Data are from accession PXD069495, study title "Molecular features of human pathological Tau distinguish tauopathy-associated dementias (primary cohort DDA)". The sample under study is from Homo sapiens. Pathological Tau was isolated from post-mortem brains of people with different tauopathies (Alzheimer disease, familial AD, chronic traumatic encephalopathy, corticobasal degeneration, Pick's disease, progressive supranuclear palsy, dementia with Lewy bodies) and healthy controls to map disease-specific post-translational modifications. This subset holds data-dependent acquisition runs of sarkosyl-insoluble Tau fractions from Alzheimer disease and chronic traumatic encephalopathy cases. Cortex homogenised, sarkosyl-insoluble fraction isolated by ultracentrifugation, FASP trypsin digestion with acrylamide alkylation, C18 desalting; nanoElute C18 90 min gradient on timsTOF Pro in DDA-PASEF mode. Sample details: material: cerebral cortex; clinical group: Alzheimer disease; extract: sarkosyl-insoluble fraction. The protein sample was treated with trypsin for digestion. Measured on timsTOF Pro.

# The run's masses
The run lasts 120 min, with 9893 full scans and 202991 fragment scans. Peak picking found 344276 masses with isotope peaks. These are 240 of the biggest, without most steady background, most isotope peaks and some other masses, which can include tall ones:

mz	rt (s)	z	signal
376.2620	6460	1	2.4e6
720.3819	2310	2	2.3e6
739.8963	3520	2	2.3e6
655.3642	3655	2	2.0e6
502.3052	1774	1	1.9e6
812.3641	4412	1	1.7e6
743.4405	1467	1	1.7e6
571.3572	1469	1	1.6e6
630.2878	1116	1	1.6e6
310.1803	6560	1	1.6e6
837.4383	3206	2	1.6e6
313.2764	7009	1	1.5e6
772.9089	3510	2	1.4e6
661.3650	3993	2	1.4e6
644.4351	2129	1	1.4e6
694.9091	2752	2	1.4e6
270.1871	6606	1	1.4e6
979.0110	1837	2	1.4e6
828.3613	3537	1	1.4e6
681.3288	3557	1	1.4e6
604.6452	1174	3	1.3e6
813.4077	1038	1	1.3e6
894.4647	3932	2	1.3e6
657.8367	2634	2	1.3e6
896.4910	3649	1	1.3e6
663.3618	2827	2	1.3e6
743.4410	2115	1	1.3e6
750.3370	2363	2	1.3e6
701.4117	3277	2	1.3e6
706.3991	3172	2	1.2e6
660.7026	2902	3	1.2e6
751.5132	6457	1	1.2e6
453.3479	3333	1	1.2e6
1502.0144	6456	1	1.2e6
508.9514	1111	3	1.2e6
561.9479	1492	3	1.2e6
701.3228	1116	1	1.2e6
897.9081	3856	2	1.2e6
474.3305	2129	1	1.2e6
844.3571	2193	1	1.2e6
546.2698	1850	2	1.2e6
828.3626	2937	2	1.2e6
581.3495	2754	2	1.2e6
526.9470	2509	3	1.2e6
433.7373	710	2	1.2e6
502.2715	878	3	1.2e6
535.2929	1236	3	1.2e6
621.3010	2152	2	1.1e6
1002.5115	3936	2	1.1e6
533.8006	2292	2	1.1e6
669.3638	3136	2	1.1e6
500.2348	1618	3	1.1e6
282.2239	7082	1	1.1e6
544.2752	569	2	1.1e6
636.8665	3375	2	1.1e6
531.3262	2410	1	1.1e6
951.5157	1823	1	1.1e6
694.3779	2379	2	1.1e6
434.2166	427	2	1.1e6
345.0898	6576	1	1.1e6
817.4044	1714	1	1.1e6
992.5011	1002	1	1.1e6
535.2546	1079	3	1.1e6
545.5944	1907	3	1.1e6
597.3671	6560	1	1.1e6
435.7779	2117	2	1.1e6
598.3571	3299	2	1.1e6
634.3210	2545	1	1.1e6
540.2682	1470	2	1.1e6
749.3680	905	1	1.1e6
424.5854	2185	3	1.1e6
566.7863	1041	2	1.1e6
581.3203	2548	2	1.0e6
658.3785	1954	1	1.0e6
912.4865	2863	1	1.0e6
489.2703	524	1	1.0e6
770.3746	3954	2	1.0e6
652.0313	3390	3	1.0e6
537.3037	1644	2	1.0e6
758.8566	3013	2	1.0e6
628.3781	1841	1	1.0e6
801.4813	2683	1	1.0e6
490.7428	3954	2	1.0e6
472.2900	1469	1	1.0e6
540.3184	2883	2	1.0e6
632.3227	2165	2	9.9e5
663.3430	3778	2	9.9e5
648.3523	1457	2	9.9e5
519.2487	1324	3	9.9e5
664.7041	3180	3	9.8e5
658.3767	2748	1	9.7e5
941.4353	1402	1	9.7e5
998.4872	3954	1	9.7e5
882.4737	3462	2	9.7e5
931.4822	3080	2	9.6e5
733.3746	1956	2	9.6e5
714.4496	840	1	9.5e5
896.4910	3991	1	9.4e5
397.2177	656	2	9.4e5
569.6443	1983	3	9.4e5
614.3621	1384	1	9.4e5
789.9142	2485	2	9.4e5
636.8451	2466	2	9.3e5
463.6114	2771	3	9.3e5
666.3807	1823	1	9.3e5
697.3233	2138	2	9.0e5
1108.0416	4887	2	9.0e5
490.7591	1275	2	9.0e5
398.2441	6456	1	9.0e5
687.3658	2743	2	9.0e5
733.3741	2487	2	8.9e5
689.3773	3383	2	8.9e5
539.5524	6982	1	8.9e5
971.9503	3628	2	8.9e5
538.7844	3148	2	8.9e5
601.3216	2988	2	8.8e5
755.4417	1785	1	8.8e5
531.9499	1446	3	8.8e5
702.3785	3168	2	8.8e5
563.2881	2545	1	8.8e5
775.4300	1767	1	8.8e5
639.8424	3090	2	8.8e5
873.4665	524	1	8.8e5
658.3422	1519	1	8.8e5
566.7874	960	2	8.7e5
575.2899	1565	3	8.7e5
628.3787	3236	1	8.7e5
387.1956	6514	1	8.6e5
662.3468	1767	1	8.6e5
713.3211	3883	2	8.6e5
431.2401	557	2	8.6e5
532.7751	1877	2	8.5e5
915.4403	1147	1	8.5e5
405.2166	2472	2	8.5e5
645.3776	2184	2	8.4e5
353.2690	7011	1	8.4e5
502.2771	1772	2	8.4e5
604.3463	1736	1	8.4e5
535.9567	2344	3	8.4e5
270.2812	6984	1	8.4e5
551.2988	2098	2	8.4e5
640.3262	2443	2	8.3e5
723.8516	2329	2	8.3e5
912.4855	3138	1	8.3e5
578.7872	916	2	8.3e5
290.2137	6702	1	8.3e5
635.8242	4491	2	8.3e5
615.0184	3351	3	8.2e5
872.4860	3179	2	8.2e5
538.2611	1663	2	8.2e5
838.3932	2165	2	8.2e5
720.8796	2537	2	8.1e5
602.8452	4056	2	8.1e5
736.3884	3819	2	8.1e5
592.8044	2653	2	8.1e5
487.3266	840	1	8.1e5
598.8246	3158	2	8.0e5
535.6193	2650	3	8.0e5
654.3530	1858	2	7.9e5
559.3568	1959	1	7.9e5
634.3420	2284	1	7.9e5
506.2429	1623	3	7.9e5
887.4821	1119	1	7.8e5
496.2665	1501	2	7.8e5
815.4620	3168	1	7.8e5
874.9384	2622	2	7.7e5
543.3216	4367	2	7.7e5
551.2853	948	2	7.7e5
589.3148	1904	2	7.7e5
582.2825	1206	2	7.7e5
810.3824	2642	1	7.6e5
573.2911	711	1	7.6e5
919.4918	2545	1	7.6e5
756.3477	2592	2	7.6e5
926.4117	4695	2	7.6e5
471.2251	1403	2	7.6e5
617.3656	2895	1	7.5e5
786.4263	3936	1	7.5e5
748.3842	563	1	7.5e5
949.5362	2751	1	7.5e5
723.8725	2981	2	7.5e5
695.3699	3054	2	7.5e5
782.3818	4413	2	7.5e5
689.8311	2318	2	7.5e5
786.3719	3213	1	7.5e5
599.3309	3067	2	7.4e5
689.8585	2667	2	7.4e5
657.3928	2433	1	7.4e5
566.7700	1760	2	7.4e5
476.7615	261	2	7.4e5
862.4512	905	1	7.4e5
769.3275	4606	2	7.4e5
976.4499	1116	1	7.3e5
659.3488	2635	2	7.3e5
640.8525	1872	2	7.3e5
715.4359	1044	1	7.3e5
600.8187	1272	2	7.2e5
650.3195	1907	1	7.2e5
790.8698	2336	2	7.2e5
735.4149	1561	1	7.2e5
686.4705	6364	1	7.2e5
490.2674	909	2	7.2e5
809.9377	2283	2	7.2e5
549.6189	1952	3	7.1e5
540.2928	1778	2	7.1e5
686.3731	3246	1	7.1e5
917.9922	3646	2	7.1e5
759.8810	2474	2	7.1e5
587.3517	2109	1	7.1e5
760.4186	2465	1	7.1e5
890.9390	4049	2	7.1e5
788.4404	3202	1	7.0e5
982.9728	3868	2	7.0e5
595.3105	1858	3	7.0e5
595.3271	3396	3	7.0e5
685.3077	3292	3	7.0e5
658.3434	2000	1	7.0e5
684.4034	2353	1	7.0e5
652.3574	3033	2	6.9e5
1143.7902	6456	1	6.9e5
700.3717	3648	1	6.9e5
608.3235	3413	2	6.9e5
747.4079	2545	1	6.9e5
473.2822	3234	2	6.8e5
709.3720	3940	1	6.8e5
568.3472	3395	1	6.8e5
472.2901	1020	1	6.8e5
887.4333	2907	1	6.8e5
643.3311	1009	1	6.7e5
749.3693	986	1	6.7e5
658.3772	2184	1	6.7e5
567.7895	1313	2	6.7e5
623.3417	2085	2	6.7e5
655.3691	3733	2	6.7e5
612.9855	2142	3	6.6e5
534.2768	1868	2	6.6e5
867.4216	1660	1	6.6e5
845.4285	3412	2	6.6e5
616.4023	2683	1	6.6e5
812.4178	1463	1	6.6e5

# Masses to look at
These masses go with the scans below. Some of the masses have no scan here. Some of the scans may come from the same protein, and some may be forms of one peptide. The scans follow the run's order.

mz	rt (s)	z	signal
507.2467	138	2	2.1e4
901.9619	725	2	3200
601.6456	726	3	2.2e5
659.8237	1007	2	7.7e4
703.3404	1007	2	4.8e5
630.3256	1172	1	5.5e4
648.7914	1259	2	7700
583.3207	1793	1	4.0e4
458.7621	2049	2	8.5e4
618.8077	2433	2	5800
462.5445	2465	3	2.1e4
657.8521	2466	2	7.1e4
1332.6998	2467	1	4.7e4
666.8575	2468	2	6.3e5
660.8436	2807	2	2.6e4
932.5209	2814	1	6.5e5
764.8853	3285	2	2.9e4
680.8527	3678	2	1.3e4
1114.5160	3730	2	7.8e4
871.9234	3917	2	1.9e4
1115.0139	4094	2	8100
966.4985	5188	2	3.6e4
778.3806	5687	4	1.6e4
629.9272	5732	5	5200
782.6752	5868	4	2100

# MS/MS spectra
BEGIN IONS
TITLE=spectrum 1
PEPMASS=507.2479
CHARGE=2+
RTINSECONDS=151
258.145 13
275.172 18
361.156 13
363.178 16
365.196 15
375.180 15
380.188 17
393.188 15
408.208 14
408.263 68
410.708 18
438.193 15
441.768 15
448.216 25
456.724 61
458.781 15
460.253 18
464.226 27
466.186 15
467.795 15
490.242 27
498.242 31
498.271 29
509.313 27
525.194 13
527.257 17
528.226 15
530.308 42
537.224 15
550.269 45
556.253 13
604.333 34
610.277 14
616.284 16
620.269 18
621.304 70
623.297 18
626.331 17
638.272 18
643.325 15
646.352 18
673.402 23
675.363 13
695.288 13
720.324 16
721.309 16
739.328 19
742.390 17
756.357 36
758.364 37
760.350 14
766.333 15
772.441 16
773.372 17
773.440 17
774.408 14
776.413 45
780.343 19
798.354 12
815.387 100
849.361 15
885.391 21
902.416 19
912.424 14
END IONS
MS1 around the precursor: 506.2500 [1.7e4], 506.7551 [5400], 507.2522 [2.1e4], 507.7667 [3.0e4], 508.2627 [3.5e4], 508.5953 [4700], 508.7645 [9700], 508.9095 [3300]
Possible sequences:
  TPGHAC[Propionamide]TQK (near certain)
Protein: Fructose-bisphosphate aldolase A (ALDOA, P04075)
Annotated peaks: 275.172: y2; 550.269: y4; 621.304: y5; 758.364: y6; 815.387: y7; 456.724: y8++; 393.188: b4; 464.226: b5; 638.272: b6; 739.328: b7; 258.145: y2-NH3; 798.354: y7-NH3; 375.180: b4-H2O; 620.269: b6-H2O; 721.309: b7-H2O; 361.156: b7-H2O++; 849.361: b8-H2O; 365.196: a4; 610.277: a6; 498.242: precursor-H2O++; 363.178: int(PGHA); 537.224: int(PGHAC[Propionamide])

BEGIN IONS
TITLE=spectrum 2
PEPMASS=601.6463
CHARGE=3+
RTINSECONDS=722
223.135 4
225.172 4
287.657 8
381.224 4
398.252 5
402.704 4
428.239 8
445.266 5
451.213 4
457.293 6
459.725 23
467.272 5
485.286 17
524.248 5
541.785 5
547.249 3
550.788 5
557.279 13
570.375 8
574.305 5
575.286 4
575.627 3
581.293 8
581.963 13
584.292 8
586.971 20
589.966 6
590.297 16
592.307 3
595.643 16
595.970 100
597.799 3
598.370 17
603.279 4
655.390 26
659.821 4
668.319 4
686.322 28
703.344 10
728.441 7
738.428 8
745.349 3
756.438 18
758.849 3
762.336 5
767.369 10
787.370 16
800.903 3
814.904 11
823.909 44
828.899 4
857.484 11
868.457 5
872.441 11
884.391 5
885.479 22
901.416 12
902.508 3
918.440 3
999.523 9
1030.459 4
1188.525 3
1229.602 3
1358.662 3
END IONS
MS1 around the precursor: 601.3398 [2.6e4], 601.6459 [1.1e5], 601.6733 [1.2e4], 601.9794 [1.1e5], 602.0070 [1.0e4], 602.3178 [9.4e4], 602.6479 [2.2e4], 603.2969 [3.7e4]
Possible sequences:
  RLQSIGTENTEENRR (near certain)
Protein: Fructose-bisphosphate aldolase A (ALDOA, P04075)
Annotated peaks: 445.266: y3; 223.135: y3++; 574.305: y4; 287.657: y4++; 703.344: y5; 402.704: y6++; 918.440: y7; 459.725: y7++; 524.248: y8++; 603.279: y10++; 659.821: y11++; 767.369: y13++; 823.909: y14++; 398.252: b3; 485.286: b4; 598.370: b5; 655.390: b6; 756.438: b7; 885.479: b8; 999.523: b9; 550.788: b10++; 1229.602: b11; 1358.662: b12; 814.904: b14++; 428.239: y3-NH3; 557.279: y4-NH3; 686.322: y5-NH3; 787.370: y6-NH3; 901.416: y7-NH3; 451.213: y7-NH3++; 1030.459: y8-NH3; 1188.525: y10-NH3; 758.849: y13-NH3++; 381.224: b3-NH3; 467.272: b4-H2O; 738.428: b7-H2O; 868.457: b8-NH3; 541.785: b10-H2O++; 570.375: a5; 728.441: a7; 857.484: a8; 595.643: precursor-H2O+++; 595.970: precursor-NH3+++

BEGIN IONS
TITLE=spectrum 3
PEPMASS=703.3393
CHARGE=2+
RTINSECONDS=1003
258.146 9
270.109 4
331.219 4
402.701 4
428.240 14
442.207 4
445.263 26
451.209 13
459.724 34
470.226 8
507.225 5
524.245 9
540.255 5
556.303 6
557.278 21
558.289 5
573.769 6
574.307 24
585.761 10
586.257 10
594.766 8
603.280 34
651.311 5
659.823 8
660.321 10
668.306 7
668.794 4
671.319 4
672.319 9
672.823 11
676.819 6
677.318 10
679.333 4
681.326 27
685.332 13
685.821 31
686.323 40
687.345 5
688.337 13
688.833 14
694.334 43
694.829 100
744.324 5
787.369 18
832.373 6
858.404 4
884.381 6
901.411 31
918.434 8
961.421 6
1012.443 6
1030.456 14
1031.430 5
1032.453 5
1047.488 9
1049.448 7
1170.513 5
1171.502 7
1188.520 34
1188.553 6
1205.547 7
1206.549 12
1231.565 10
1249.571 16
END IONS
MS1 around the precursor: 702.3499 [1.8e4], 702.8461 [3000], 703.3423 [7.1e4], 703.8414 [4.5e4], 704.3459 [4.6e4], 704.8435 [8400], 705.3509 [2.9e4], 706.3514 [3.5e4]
Compared with scan 2, the neutral mass is about 397.25 Da lighter. The peaks in common include scan 2's y3, y4, y6++, y7, y7++, y8++, y10++ and y11++. Moved by the same mass: scan 2's b12 to 961.421 (b9 here).
Possible sequences:
  SIGTENTEENRR (near certain)
Protein: Fructose-bisphosphate aldolase A (ALDOA, P04075)
Annotated peaks: 331.219: y2; 445.263: y3; 574.307: y4; 402.701: y6++; 918.434: y7; 459.724: y7++; 1047.488: y8; 524.245: y8++; 1205.547: y10; 603.280: y10++; 659.823: y11++; 258.146: b3; 832.373: b8; 961.421: b9; 1231.565: b11; 428.240: y3-NH3; 556.303: y4-H2O; 557.278: y4-NH3; 685.332: y5-H2O; 686.323: y5-NH3; 787.369: y6-NH3; 901.411: y7-NH3; 451.209: y7-NH3++; 1030.456: y8-NH3; 1188.520: y10-NH3; 594.766: y10-NH3++; 651.311: y11-NH3++; 470.226: b5-H2O; 694.334: precursor-H2O++; 694.829: precursor-NH3++; 660.321: y11++ M+1

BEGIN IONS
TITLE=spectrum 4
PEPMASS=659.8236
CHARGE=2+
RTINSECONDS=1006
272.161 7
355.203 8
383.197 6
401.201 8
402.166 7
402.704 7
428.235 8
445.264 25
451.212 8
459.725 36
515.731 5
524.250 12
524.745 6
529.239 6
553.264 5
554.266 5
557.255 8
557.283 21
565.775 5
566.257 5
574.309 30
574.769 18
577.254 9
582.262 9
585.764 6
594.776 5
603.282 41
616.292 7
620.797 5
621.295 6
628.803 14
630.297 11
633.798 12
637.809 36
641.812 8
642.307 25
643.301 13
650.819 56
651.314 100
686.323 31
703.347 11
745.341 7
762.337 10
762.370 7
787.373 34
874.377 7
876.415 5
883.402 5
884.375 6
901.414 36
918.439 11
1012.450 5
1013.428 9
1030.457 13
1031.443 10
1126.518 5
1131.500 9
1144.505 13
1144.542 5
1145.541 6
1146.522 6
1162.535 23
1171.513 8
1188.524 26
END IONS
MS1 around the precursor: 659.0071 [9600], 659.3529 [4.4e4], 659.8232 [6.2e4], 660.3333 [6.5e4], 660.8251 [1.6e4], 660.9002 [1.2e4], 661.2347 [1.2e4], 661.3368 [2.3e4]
Compared with scan 3, the neutral mass is about 87.03 Da lighter. The two peak together, so the shorter may have broken off the longer in the ion source. Shared peaks include scan 3's y3, y4, y6++, y7, y7++, y8++ and y10++. Shifted by that mass: that scan's b8 to 745.341 (b7 here), b9 to 874.377 (b8 here).
Possible sequences:
  IGTENTEENRR (near certain)
Protein: Fructose-bisphosphate aldolase A (ALDOA, P04075)
Annotated peaks: 445.264: y3; 574.309: y4; 703.347: y5; 402.704: y6++; 918.439: y7; 459.725: y7++; 524.250: y8++; 574.769: y9++; 603.282: y10++; 272.161: b3; 401.201: b4; 616.292: b6; 745.341: b7; 874.377: b8; 1144.505: b10; 428.235: y3-NH3; 557.283: y4-NH3; 686.323: y5-NH3; 787.373: y6-NH3; 901.414: y7-NH3; 451.212: y7-NH3++; 1030.457: y8-NH3; 515.731: y8-NH3++; 1131.500: y9-NH3; 566.257: y9-NH3++; 1188.524: y10-NH3; 594.776: y10-NH3++; 383.197: b4-H2O; 1126.518: b10-H2O; 650.819: precursor-H2O++; 651.314: precursor-NH3++; 402.166: int(GTEN); 529.239: int(EENR)

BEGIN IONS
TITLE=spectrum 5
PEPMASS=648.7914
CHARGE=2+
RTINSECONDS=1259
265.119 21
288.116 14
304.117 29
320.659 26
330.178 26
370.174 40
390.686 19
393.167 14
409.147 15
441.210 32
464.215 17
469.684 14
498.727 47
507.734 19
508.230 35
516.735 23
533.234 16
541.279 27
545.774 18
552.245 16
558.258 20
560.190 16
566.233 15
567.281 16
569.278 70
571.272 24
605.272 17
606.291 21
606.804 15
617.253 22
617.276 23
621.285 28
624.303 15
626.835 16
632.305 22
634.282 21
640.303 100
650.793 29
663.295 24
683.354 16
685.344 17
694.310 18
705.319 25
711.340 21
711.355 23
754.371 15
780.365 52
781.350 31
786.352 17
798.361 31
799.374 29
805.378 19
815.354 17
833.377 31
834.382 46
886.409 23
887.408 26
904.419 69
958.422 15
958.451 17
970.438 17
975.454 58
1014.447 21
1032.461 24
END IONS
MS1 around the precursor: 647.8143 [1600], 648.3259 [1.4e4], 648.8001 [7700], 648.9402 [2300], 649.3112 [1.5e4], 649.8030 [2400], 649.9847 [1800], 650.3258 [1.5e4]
Possible sequences:
  YTPSGQAGAAASES (likely)
Protein: Fructose-bisphosphate aldolase A (ALDOA, P04075), if the peptide is right
Annotated peaks: 393.167: y4; 663.295: y8; 1032.461: y12; 265.119: b2; 634.282: b6; 705.319: b7; 833.377: b9; 904.419: b10; 975.454: b11; 304.117: y3-H2O; 1014.447: y12-H2O; 617.253: b6-NH3; 886.409: b10-H2O; 958.422: b11-NH3; 606.291: a6; 370.174: int(PSGQ); 441.210: int(PSGQA)

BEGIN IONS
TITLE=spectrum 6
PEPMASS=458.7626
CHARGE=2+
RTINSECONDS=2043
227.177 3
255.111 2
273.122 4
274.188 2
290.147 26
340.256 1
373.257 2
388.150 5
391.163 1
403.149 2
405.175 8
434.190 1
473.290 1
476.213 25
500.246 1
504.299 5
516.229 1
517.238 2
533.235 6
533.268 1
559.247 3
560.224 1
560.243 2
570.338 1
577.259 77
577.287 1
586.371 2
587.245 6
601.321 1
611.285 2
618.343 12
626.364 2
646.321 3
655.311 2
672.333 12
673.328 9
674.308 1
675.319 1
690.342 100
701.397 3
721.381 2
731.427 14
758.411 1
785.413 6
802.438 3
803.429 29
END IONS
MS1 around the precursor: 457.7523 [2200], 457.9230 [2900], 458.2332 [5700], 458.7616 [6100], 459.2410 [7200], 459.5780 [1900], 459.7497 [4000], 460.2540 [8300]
Possible sequences:
  LLLTADDR (near certain)
Protein: Fructose-bisphosphate aldolase A (ALDOA, P04075)
Annotated peaks: 290.147: y2; 405.175: y3; 476.213: y4; 577.259: y5; 690.342: y6; 803.429: y7; 227.177: b2; 273.122: y2-NH3; 388.150: y3-NH3; 559.247: y5-H2O; 672.333: y6-H2O; 785.413: y7-H2O; 403.149: int(TADD)

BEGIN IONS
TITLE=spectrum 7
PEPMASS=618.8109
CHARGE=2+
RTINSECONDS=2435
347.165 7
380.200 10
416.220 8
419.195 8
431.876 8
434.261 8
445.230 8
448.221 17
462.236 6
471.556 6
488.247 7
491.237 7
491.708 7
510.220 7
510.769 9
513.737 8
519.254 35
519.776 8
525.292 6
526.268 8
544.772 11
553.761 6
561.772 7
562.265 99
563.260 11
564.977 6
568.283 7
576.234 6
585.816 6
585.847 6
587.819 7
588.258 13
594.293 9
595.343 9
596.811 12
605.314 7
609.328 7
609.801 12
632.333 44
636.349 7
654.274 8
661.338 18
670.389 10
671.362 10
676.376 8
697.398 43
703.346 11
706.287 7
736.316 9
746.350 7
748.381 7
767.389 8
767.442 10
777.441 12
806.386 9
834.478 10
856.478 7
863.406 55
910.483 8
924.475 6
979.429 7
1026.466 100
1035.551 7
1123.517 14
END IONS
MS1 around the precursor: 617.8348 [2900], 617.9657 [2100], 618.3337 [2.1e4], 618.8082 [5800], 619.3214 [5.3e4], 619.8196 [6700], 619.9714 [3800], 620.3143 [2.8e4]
Possible sequences:
  LPYGC[Propionamide]LATGDR (near certain)
Protein: Phosphatidylinositol 4,5-bisphosphate 3-kinase catalytic subunit beta isoform (PIK3CB, P42338)
Annotated peaks: 347.165: y3; 448.221: y4; 519.254: y5; 632.333: y6; 806.386: y7; 863.406: y8; 1026.466: y9; 513.737: y9++; 1123.517: y10; 562.265: y10++; 553.761: y10-NH3++; 609.801: precursor-H2O++

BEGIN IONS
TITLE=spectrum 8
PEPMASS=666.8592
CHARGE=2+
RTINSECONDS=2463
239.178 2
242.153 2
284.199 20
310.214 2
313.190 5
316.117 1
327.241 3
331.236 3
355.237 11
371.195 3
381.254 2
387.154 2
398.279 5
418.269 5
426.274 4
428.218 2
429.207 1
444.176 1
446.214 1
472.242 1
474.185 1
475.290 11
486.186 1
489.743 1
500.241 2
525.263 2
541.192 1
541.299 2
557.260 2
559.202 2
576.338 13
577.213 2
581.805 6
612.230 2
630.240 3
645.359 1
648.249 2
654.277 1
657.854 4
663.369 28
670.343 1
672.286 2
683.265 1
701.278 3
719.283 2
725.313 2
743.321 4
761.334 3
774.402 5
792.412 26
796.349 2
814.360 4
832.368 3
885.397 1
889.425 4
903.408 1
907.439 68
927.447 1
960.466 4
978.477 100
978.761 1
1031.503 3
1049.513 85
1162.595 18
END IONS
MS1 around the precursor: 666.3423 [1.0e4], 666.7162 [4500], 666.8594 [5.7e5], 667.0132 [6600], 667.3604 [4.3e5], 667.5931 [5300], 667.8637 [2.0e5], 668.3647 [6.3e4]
Possible sequences:
  GILAADESTGSIAK (near certain)
Protein: Fructose-bisphosphate aldolase A (ALDOA, P04075)
Annotated peaks: 331.236: y3; 418.269: y4; 475.290: y5; 576.338: y6; 663.369: y7; 792.412: y8; 907.439: y9; 978.477: y10; 489.743: y10++; 1049.513: y11; 525.263: y11++; 1162.595: y12; 581.805: y12++; 284.199: b3; 355.237: b4; 426.274: b5; 541.299: b6; 670.343: b7; 645.359: y7-H2O; 774.402: y8-H2O; 889.425: y9-H2O; 960.466: y10-H2O; 1031.503: y11-H2O; 327.241: a4; 398.279: a5; 657.854: precursor-H2O++; 316.117: int(ADE); 371.195: int(LAAD); 387.154: int(AADE)

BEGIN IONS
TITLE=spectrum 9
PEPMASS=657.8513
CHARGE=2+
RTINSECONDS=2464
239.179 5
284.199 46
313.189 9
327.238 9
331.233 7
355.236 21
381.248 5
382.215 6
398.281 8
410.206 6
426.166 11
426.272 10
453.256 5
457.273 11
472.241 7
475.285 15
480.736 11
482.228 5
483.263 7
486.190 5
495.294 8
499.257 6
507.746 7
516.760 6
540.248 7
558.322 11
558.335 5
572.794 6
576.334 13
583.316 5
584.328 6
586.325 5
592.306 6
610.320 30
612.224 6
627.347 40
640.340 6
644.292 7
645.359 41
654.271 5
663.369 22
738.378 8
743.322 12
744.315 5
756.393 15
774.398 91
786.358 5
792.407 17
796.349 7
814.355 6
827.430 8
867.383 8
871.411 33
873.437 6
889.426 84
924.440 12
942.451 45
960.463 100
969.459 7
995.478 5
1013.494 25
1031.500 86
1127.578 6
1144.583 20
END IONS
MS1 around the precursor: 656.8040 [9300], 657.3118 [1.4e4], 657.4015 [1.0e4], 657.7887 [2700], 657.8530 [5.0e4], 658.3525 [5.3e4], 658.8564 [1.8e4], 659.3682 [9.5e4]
Possible sequences: unidentified

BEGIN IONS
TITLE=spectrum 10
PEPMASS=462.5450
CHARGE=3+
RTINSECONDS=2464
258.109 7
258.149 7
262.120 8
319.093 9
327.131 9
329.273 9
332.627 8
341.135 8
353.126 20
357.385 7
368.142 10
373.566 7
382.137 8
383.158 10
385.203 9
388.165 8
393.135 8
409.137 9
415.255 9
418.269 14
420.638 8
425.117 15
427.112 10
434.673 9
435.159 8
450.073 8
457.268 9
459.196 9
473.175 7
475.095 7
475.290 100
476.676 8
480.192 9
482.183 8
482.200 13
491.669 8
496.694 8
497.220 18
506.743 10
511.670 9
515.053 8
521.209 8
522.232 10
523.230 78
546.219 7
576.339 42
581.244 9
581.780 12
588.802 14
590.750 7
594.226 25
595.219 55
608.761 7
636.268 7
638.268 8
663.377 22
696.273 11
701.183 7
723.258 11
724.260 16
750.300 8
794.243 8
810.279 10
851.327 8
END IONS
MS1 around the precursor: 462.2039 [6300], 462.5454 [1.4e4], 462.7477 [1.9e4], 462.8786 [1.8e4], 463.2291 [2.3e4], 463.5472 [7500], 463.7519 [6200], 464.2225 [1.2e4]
Possible sequences:
  GILAADESTGSIAK with an iron(III) ion in place of three protons (+52.911 Da); the site is not settled (toss-up)
Protein: Fructose-bisphosphate aldolase A (ALDOA, P04075), if the peptide is right
Annotated peaks: 418.269: y4; 475.290: y5; 576.339: y6; 663.377: y7; 723.258: b7; 258.149: int(GSI)

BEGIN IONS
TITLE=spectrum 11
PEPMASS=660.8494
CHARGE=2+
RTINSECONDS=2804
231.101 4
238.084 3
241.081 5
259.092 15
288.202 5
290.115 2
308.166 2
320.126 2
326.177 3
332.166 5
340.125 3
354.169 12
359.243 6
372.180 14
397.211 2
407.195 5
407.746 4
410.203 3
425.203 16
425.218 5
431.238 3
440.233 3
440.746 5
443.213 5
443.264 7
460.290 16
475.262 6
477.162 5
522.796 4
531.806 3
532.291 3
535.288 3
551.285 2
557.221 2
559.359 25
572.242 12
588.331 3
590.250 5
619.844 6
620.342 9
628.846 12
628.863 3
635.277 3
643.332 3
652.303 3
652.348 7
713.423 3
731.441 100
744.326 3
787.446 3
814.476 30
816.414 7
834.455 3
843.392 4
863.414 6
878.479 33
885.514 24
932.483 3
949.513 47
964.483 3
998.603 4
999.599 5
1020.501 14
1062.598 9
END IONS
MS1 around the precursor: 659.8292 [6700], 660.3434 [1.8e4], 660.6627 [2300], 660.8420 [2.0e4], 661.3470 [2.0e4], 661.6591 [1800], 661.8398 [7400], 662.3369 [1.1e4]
Possible sequences:
  EEIAM[Oxidation]ATVTALR (near certain)
Protein: Fructose-bisphosphate aldolase A (ALDOA, P04075) (or a close relative)
Annotated peaks: 288.202: y2; 359.243: y3; 460.290: y4; 559.359: y5; 731.441: y7; 878.479: y8; 949.513: y9; 475.262: y9++; 1062.598: y10; 531.806: y10++; 259.092: b2; 372.180: b3; 443.213: b4; 590.250: b5; 443.264: y4-NH3; 713.423: y7-H2O; 814.476: y8-CH4SO; 885.514: y9-CH4SO; 932.483: y9-NH3; 998.603: y10-CH4SO; 522.796: y10-H2O++; 241.081: b2-H2O; 354.169: b3-H2O; 425.203: b4-H2O; 572.242: b5-H2O; 744.326: b7-H2O; 843.392: b8-H2O; 231.101: a2; 628.846: precursor-CH4SO++; 290.115: int(AM[Oxidation]A); 320.126: int(M[Oxidation]AT); 332.166: int(IAM[Oxidation]); 999.599: y10-CH4SO M+1

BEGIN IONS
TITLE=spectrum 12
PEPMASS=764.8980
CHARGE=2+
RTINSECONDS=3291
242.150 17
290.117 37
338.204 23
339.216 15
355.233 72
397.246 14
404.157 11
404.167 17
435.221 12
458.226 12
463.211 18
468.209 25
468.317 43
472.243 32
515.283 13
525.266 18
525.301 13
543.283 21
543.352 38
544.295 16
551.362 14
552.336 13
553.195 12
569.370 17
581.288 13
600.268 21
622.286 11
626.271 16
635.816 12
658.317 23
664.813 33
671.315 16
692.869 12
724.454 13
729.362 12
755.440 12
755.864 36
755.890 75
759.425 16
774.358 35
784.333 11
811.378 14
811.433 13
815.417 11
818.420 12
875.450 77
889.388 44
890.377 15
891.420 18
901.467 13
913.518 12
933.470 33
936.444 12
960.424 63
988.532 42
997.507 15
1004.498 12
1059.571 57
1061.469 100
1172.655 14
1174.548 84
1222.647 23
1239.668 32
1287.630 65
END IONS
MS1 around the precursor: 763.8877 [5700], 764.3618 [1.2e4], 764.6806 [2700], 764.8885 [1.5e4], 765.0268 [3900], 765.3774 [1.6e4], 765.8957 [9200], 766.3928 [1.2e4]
Possible sequences:
  QLLLTADDRVNPC[Propionamide] (near certain)
Protein: Fructose-bisphosphate aldolase A (ALDOA, P04075)
Annotated peaks: 290.117: y2; 404.157: y3; 774.358: y6; 889.388: y7; 960.424: y8; 1061.469: y9; 1174.548: y10; 1287.630: y11; 242.150: b2; 355.233: b3; 468.317: b4; 569.370: b5; 755.440: b7; 1239.668: b11; 635.816: y11-NH3++; 338.204: b3-NH3; 551.362: b5-H2O; 552.336: b5-NH3; 1222.647: b11-NH3; 755.890: precursor-H2O++

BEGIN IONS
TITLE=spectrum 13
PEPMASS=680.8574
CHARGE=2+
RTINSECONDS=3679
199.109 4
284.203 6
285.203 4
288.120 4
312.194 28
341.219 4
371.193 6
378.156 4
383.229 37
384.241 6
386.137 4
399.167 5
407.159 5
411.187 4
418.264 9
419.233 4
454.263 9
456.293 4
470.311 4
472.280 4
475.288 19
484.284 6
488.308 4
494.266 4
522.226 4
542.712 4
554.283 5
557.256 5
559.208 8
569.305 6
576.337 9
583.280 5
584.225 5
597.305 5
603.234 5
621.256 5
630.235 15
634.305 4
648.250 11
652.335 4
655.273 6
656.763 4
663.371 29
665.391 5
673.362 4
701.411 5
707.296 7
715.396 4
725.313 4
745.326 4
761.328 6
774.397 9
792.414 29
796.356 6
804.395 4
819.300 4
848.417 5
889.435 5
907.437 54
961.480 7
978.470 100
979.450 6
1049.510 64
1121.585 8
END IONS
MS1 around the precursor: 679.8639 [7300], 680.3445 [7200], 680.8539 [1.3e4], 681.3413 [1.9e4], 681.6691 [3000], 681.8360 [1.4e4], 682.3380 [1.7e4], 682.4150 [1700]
Relative to scan 8, the neutral mass is about 28.00 Da heavier. Recurring here: that scan's y4, y5, y6, y7, y8, y9, y10 and y11. Moved by the same mass: that scan's b3 to 312.194, b4 to 383.229, b5 to 454.263.
Possible sequences:
  [Formyl]-GILAADESTGSIAK (very likely)
Protein: Fructose-bisphosphate aldolase A (ALDOA, P04075)
Annotated peaks: 418.264: y4; 475.288: y5; 576.337: y6; 663.371: y7; 792.414: y8; 907.437: y9; 978.470: y10; 1049.510: y11; 199.109: b2; 312.194: b3; 383.229: b4; 454.263: b5; 774.397: y8-H2O; 889.435: y9-H2O; 371.193: int(LAAD)

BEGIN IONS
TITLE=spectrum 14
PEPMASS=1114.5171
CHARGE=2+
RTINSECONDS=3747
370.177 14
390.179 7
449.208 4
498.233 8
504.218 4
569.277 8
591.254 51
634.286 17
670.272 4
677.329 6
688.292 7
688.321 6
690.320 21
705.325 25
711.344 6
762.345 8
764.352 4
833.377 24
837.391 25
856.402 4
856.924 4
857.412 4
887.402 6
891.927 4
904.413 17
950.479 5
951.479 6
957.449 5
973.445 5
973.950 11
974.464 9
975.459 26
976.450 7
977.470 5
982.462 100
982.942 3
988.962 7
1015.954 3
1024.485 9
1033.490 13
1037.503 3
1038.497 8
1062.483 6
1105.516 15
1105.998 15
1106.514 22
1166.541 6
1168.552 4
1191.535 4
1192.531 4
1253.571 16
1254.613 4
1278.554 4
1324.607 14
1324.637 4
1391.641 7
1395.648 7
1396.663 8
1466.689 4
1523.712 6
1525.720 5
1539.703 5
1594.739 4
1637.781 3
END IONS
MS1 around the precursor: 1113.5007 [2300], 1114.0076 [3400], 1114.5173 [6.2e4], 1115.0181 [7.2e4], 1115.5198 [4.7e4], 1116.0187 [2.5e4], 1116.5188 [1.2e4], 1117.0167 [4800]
Possible sequences:
  YTPSGQAGAAASESLFVSNHAY (near certain)
Protein: Fructose-bisphosphate aldolase A (ALDOA, P04075)
Annotated peaks: 390.179: y3; 504.218: y4; 591.254: y5; 690.320: y6; 837.391: y7; 950.479: y8; 1037.503: y9; 1166.541: y10; 1253.571: y11; 1324.607: y12; 1395.648: y13; 1466.689: y14; 1523.712: y15; 1594.739: y16; 982.462: y20++; 449.208: b4; 634.286: b6; 705.325: b7; 762.345: b8; 833.377: b9; 904.413: b10; 975.459: b11; 1062.483: b12; 1191.535: b13; 1278.554: b14; 1391.641: b15; 1637.781: b17; 973.445: y20-H2O++; 973.950: y20-NH3++; 1024.485: y21-NH3++; 688.292: b7-NH3; 887.402: b10-NH3; 957.449: b11-H2O; 677.329: a7; 1105.516: precursor-H2O++; 1105.998: precursor-NH3++; 498.233: int(PSGQAG); 951.479: y8 M+1; 1192.531: b13 M+1; 1396.663: y13 M+1

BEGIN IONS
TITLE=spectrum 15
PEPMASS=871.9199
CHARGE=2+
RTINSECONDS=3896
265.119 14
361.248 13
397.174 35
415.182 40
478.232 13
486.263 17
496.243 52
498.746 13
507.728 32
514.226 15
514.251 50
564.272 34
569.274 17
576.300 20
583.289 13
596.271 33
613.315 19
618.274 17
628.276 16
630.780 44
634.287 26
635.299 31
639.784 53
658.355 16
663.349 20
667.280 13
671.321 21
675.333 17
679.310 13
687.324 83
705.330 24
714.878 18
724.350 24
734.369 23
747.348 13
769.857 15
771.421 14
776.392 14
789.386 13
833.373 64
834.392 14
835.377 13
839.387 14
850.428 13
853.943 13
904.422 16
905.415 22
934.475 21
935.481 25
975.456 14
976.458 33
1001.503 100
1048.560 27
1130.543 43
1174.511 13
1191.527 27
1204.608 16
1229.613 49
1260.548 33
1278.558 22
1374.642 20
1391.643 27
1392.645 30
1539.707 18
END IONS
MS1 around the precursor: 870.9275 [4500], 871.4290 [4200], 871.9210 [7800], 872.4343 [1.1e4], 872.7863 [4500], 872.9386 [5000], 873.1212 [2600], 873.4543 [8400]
Compared with scan 14, the neutral mass is about 485.19 Da lighter. The peaks in common include that scan's b6, b7, b9, b10, b11, b13, b14 and b15.
Possible sequences:
  YTPSGQAGAAASESLFVS (near certain)
Protein: Fructose-bisphosphate aldolase A (ALDOA, P04075)
Annotated peaks: 265.119: b2; 634.287: b6; 705.330: b7; 833.373: b9; 904.422: b10; 975.456: b11; 1191.527: b13; 1278.558: b14; 1391.643: b15; 1174.511: b13-NH3; 1260.548: b14-H2O; 1392.645: b15 M+1

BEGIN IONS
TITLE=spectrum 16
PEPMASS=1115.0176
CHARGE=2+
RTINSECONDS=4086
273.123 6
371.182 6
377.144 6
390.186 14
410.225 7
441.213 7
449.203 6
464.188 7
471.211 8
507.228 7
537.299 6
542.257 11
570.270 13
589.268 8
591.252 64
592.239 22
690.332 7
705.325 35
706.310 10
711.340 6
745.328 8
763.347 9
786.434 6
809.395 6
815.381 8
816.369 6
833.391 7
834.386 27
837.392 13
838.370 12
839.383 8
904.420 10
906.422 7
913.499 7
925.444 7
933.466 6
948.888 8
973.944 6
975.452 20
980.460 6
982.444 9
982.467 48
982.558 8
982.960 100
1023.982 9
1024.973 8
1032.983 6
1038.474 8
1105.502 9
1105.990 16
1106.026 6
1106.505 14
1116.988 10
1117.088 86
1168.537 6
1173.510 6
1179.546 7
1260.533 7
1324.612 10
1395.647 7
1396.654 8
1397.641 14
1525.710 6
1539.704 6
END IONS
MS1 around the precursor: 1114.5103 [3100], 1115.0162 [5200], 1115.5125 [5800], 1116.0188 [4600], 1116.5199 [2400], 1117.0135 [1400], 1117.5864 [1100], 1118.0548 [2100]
Possible sequences:
  YTPSGQAGAAASESLFVSNHAY as its M+1 isotope (very likely)
Protein: Fructose-bisphosphate aldolase A (ALDOA, P04075)
Annotated peaks: 591.252: y5; 690.332: y6; 837.392: y7; 1324.612: y12; 1395.647: y13; 982.467: y20++; 1032.983: y21++; 449.203: b4; 705.325: b7; 833.391: b9; 904.420: b10; 975.452: b11; 1023.982: b21++; 973.944: y20-NH3++; 745.328: b8-NH3; 815.381: b9-H2O; 1173.510: b13-H2O; 1260.533: b14-H2O; 1105.502: precursor-H2O++; 1105.990: precursor-NH3++; 441.213: int(PSGQA); 982.960: y20++ M+1; 1396.654: y13 M+1

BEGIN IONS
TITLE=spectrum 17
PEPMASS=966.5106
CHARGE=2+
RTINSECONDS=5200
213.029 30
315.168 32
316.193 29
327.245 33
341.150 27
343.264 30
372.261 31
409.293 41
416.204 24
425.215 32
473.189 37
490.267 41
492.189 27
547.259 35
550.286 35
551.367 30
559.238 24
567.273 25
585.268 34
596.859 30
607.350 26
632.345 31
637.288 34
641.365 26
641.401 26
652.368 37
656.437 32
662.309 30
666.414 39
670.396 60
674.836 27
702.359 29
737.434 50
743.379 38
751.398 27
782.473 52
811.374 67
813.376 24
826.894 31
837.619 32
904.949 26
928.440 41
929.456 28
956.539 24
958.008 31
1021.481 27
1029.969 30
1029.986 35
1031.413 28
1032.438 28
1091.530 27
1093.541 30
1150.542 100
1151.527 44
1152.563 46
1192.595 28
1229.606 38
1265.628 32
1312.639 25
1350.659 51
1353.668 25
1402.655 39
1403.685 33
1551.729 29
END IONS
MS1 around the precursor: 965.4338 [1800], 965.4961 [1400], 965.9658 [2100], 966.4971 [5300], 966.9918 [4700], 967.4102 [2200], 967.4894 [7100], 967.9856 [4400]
Possible sequences:
  DRADPQQLPEAVPAGLVR (toss-up)
Protein: Isoform 1 of PR domain zinc finger protein 15 (PRDM15, P57071-1), if the peptide is right
Annotated peaks: 782.473: y8; 811.374: b7; 1150.542: b10; 567.273: b10-NH3++; 958.008: precursor-NH3++

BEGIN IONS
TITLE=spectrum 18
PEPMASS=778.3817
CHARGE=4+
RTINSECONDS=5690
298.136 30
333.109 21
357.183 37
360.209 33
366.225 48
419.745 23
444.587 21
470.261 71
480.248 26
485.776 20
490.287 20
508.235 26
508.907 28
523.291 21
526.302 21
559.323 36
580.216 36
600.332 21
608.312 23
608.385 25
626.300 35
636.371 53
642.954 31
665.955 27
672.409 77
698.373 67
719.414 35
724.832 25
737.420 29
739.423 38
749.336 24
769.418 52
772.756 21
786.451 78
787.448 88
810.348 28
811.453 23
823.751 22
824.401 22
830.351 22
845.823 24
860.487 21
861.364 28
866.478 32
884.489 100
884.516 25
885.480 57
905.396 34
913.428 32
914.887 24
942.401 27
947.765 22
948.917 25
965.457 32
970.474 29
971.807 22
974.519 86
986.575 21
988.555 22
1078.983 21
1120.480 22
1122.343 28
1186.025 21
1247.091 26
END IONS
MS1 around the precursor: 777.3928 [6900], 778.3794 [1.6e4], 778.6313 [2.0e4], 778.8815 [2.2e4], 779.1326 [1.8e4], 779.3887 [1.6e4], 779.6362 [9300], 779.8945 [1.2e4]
Possible sequences:
  TVPPAVTGITFLSGGQSEEEASINLNAINK + an iron(III) ion in place of three protons (+52.911 Da) (site open) (toss-up)
Protein: Fructose-bisphosphate aldolase A (ALDOA, P04075), if the peptide is right
Annotated peaks: 559.323: y5; 672.409: y6; 786.451: y7; 986.575: y9; 749.336: y13++; 769.418: y7-NH3; 905.396: y17-NH3++; 948.917: y18-NH3++; 1078.983: y20-NH3++; 1186.025: y22-NH3++

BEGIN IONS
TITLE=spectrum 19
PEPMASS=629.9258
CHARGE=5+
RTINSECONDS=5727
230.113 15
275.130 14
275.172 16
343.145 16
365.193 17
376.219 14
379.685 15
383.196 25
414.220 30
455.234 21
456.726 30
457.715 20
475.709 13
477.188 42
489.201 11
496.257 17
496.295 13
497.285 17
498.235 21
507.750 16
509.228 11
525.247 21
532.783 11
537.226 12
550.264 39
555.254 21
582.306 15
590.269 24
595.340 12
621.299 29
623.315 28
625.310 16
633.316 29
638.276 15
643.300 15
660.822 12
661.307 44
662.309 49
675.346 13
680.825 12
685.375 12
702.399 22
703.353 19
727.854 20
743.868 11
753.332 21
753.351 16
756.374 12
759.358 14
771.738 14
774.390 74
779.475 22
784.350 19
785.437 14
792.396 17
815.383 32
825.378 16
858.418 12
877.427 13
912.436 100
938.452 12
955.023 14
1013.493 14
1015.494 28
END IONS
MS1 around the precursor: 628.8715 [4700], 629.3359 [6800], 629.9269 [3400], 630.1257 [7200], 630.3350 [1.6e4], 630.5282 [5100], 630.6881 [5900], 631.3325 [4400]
Relative to scan 1, the neutral mass is about 2132.11 Da heavier. The peaks in common include scan 1's y2, y4, y5, y7 and y8++.
Possible sequences:
  ALSDHHIYLEGTLLKPNMVTPGHAC[Propionamide]TQK (very likely)
Protein: Fructose-bisphosphate aldolase A (ALDOA, P04075)
Annotated peaks: 275.172: y2; 376.219: y3; 550.264: y4; 621.299: y5; 379.685: y6++; 815.383: y7; 912.436: y8; 456.726: y8++; 1013.493: y9; 727.854: y13++; 661.307: b6; 774.390: b7; 498.235: y9-H2O++; 643.300: b6-H2O; 756.374: b7-H2O; 633.316: a6; 343.145: int(PNM); 477.188: int(SDHH); 537.226: int(PGHAC[Propionamide]); 638.276: int(PGHAC[Propionamide]T)

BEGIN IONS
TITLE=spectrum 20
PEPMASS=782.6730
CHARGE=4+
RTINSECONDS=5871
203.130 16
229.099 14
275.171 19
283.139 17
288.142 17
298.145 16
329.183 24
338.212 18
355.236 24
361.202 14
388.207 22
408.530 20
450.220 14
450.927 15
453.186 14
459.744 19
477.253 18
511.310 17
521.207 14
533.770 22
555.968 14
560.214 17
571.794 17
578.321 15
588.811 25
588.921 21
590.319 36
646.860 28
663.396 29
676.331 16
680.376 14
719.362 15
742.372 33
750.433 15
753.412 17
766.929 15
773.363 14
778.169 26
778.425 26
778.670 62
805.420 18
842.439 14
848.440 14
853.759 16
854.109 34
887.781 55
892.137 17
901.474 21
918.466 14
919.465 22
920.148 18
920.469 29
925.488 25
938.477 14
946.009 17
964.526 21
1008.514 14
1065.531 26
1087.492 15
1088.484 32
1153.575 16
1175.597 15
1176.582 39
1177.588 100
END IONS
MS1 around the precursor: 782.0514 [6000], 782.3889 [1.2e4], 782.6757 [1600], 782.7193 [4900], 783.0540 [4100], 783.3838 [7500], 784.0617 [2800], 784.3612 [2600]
Possible sequences:
  QLLLTADDRVNPC[Propionamide]IGGVILFHETLYQK (toss-up)
Protein: Fructose-bisphosphate aldolase A (ALDOA, P04075), if the peptide is right
Annotated peaks: 275.171: y2; 918.466: y7; 459.744: y7++; 1065.531: y8; 753.412: y19+++; 853.759: y22+++; 355.236: b3; 338.212: b3-NH3; 778.169: precursor-H2O++++; 778.425: precursor-NH3++++; 778.670: precursor-NH3++++ M+1

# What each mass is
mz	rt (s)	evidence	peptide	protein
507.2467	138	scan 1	TPGHAC[Propionamide]TQK	ALDOA
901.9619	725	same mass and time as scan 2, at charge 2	RLQSIGTENTEENRR	ALDOA
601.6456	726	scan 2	RLQSIGTENTEENRR	ALDOA
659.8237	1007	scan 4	IGTENTEENRR	ALDOA
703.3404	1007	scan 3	SIGTENTEENRR	ALDOA
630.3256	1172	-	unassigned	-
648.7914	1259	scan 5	YTPSGQAGAAASES (uncertain)	ALDOA, if the peptide is right
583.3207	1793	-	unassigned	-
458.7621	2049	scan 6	LLLTADDR	ALDOA
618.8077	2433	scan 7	LPYGC[Propionamide]LATGDR	PIK3CB
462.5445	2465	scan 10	GILAADESTGSIAK and an iron(III) ion in place of three protons (+52.911 Da), position not fixed by the fragments (only a guess)	ALDOA, if the peptide is right
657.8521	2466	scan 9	unassigned	-
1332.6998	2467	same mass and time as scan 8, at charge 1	GILAADESTGSIAK	ALDOA
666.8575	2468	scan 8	GILAADESTGSIAK	ALDOA
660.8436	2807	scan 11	EEIAM[Oxidation]ATVTALR	ALDOA (or a close relative)
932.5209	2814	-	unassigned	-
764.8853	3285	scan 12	QLLLTADDRVNPC[Propionamide]	ALDOA
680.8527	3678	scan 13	[Formyl]-GILAADESTGSIAK	ALDOA
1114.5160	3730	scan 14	YTPSGQAGAAASESLFVSNHAY	ALDOA
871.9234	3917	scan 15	YTPSGQAGAAASESLFVS	ALDOA
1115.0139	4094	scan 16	YTPSGQAGAAASESLFVSNHAY as its M+1 isotope	ALDOA
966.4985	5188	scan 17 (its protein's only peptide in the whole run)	DRADPQQLPEAVPAGLVR (uncertain)	PRDM15, if the peptide is right (rests on one peptide)
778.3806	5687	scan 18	TVPPAVTGITFLSGGQSEEEASINLNAINK plus an iron(III) ion in place of three protons (+52.911 Da), site not determined (only a guess)	ALDOA, if the peptide is right
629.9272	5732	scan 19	ALSDHHIYLEGTLLKPNMVTPGHAC[Propionamide]TQK	ALDOA
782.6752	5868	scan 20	QLLLTADDRVNPC[Propionamide]IGGVILFHETLYQK (uncertain)	ALDOA, if the peptide is right

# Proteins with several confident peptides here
- Scans 1, 2, 3, 4, 6, 8, 11, 12, 13, 14, 15, 16 and 19: 11 peptides of Fructose-bisphosphate aldolase A (ALDOA, P04075). These scans cover residues 29-57, 61-73, 216-243, 247-258 and 343-364 of its 364 residues. 1 of the peptides could also come from a close relative. Scans 5, 10, 18 and 20 may belong here too.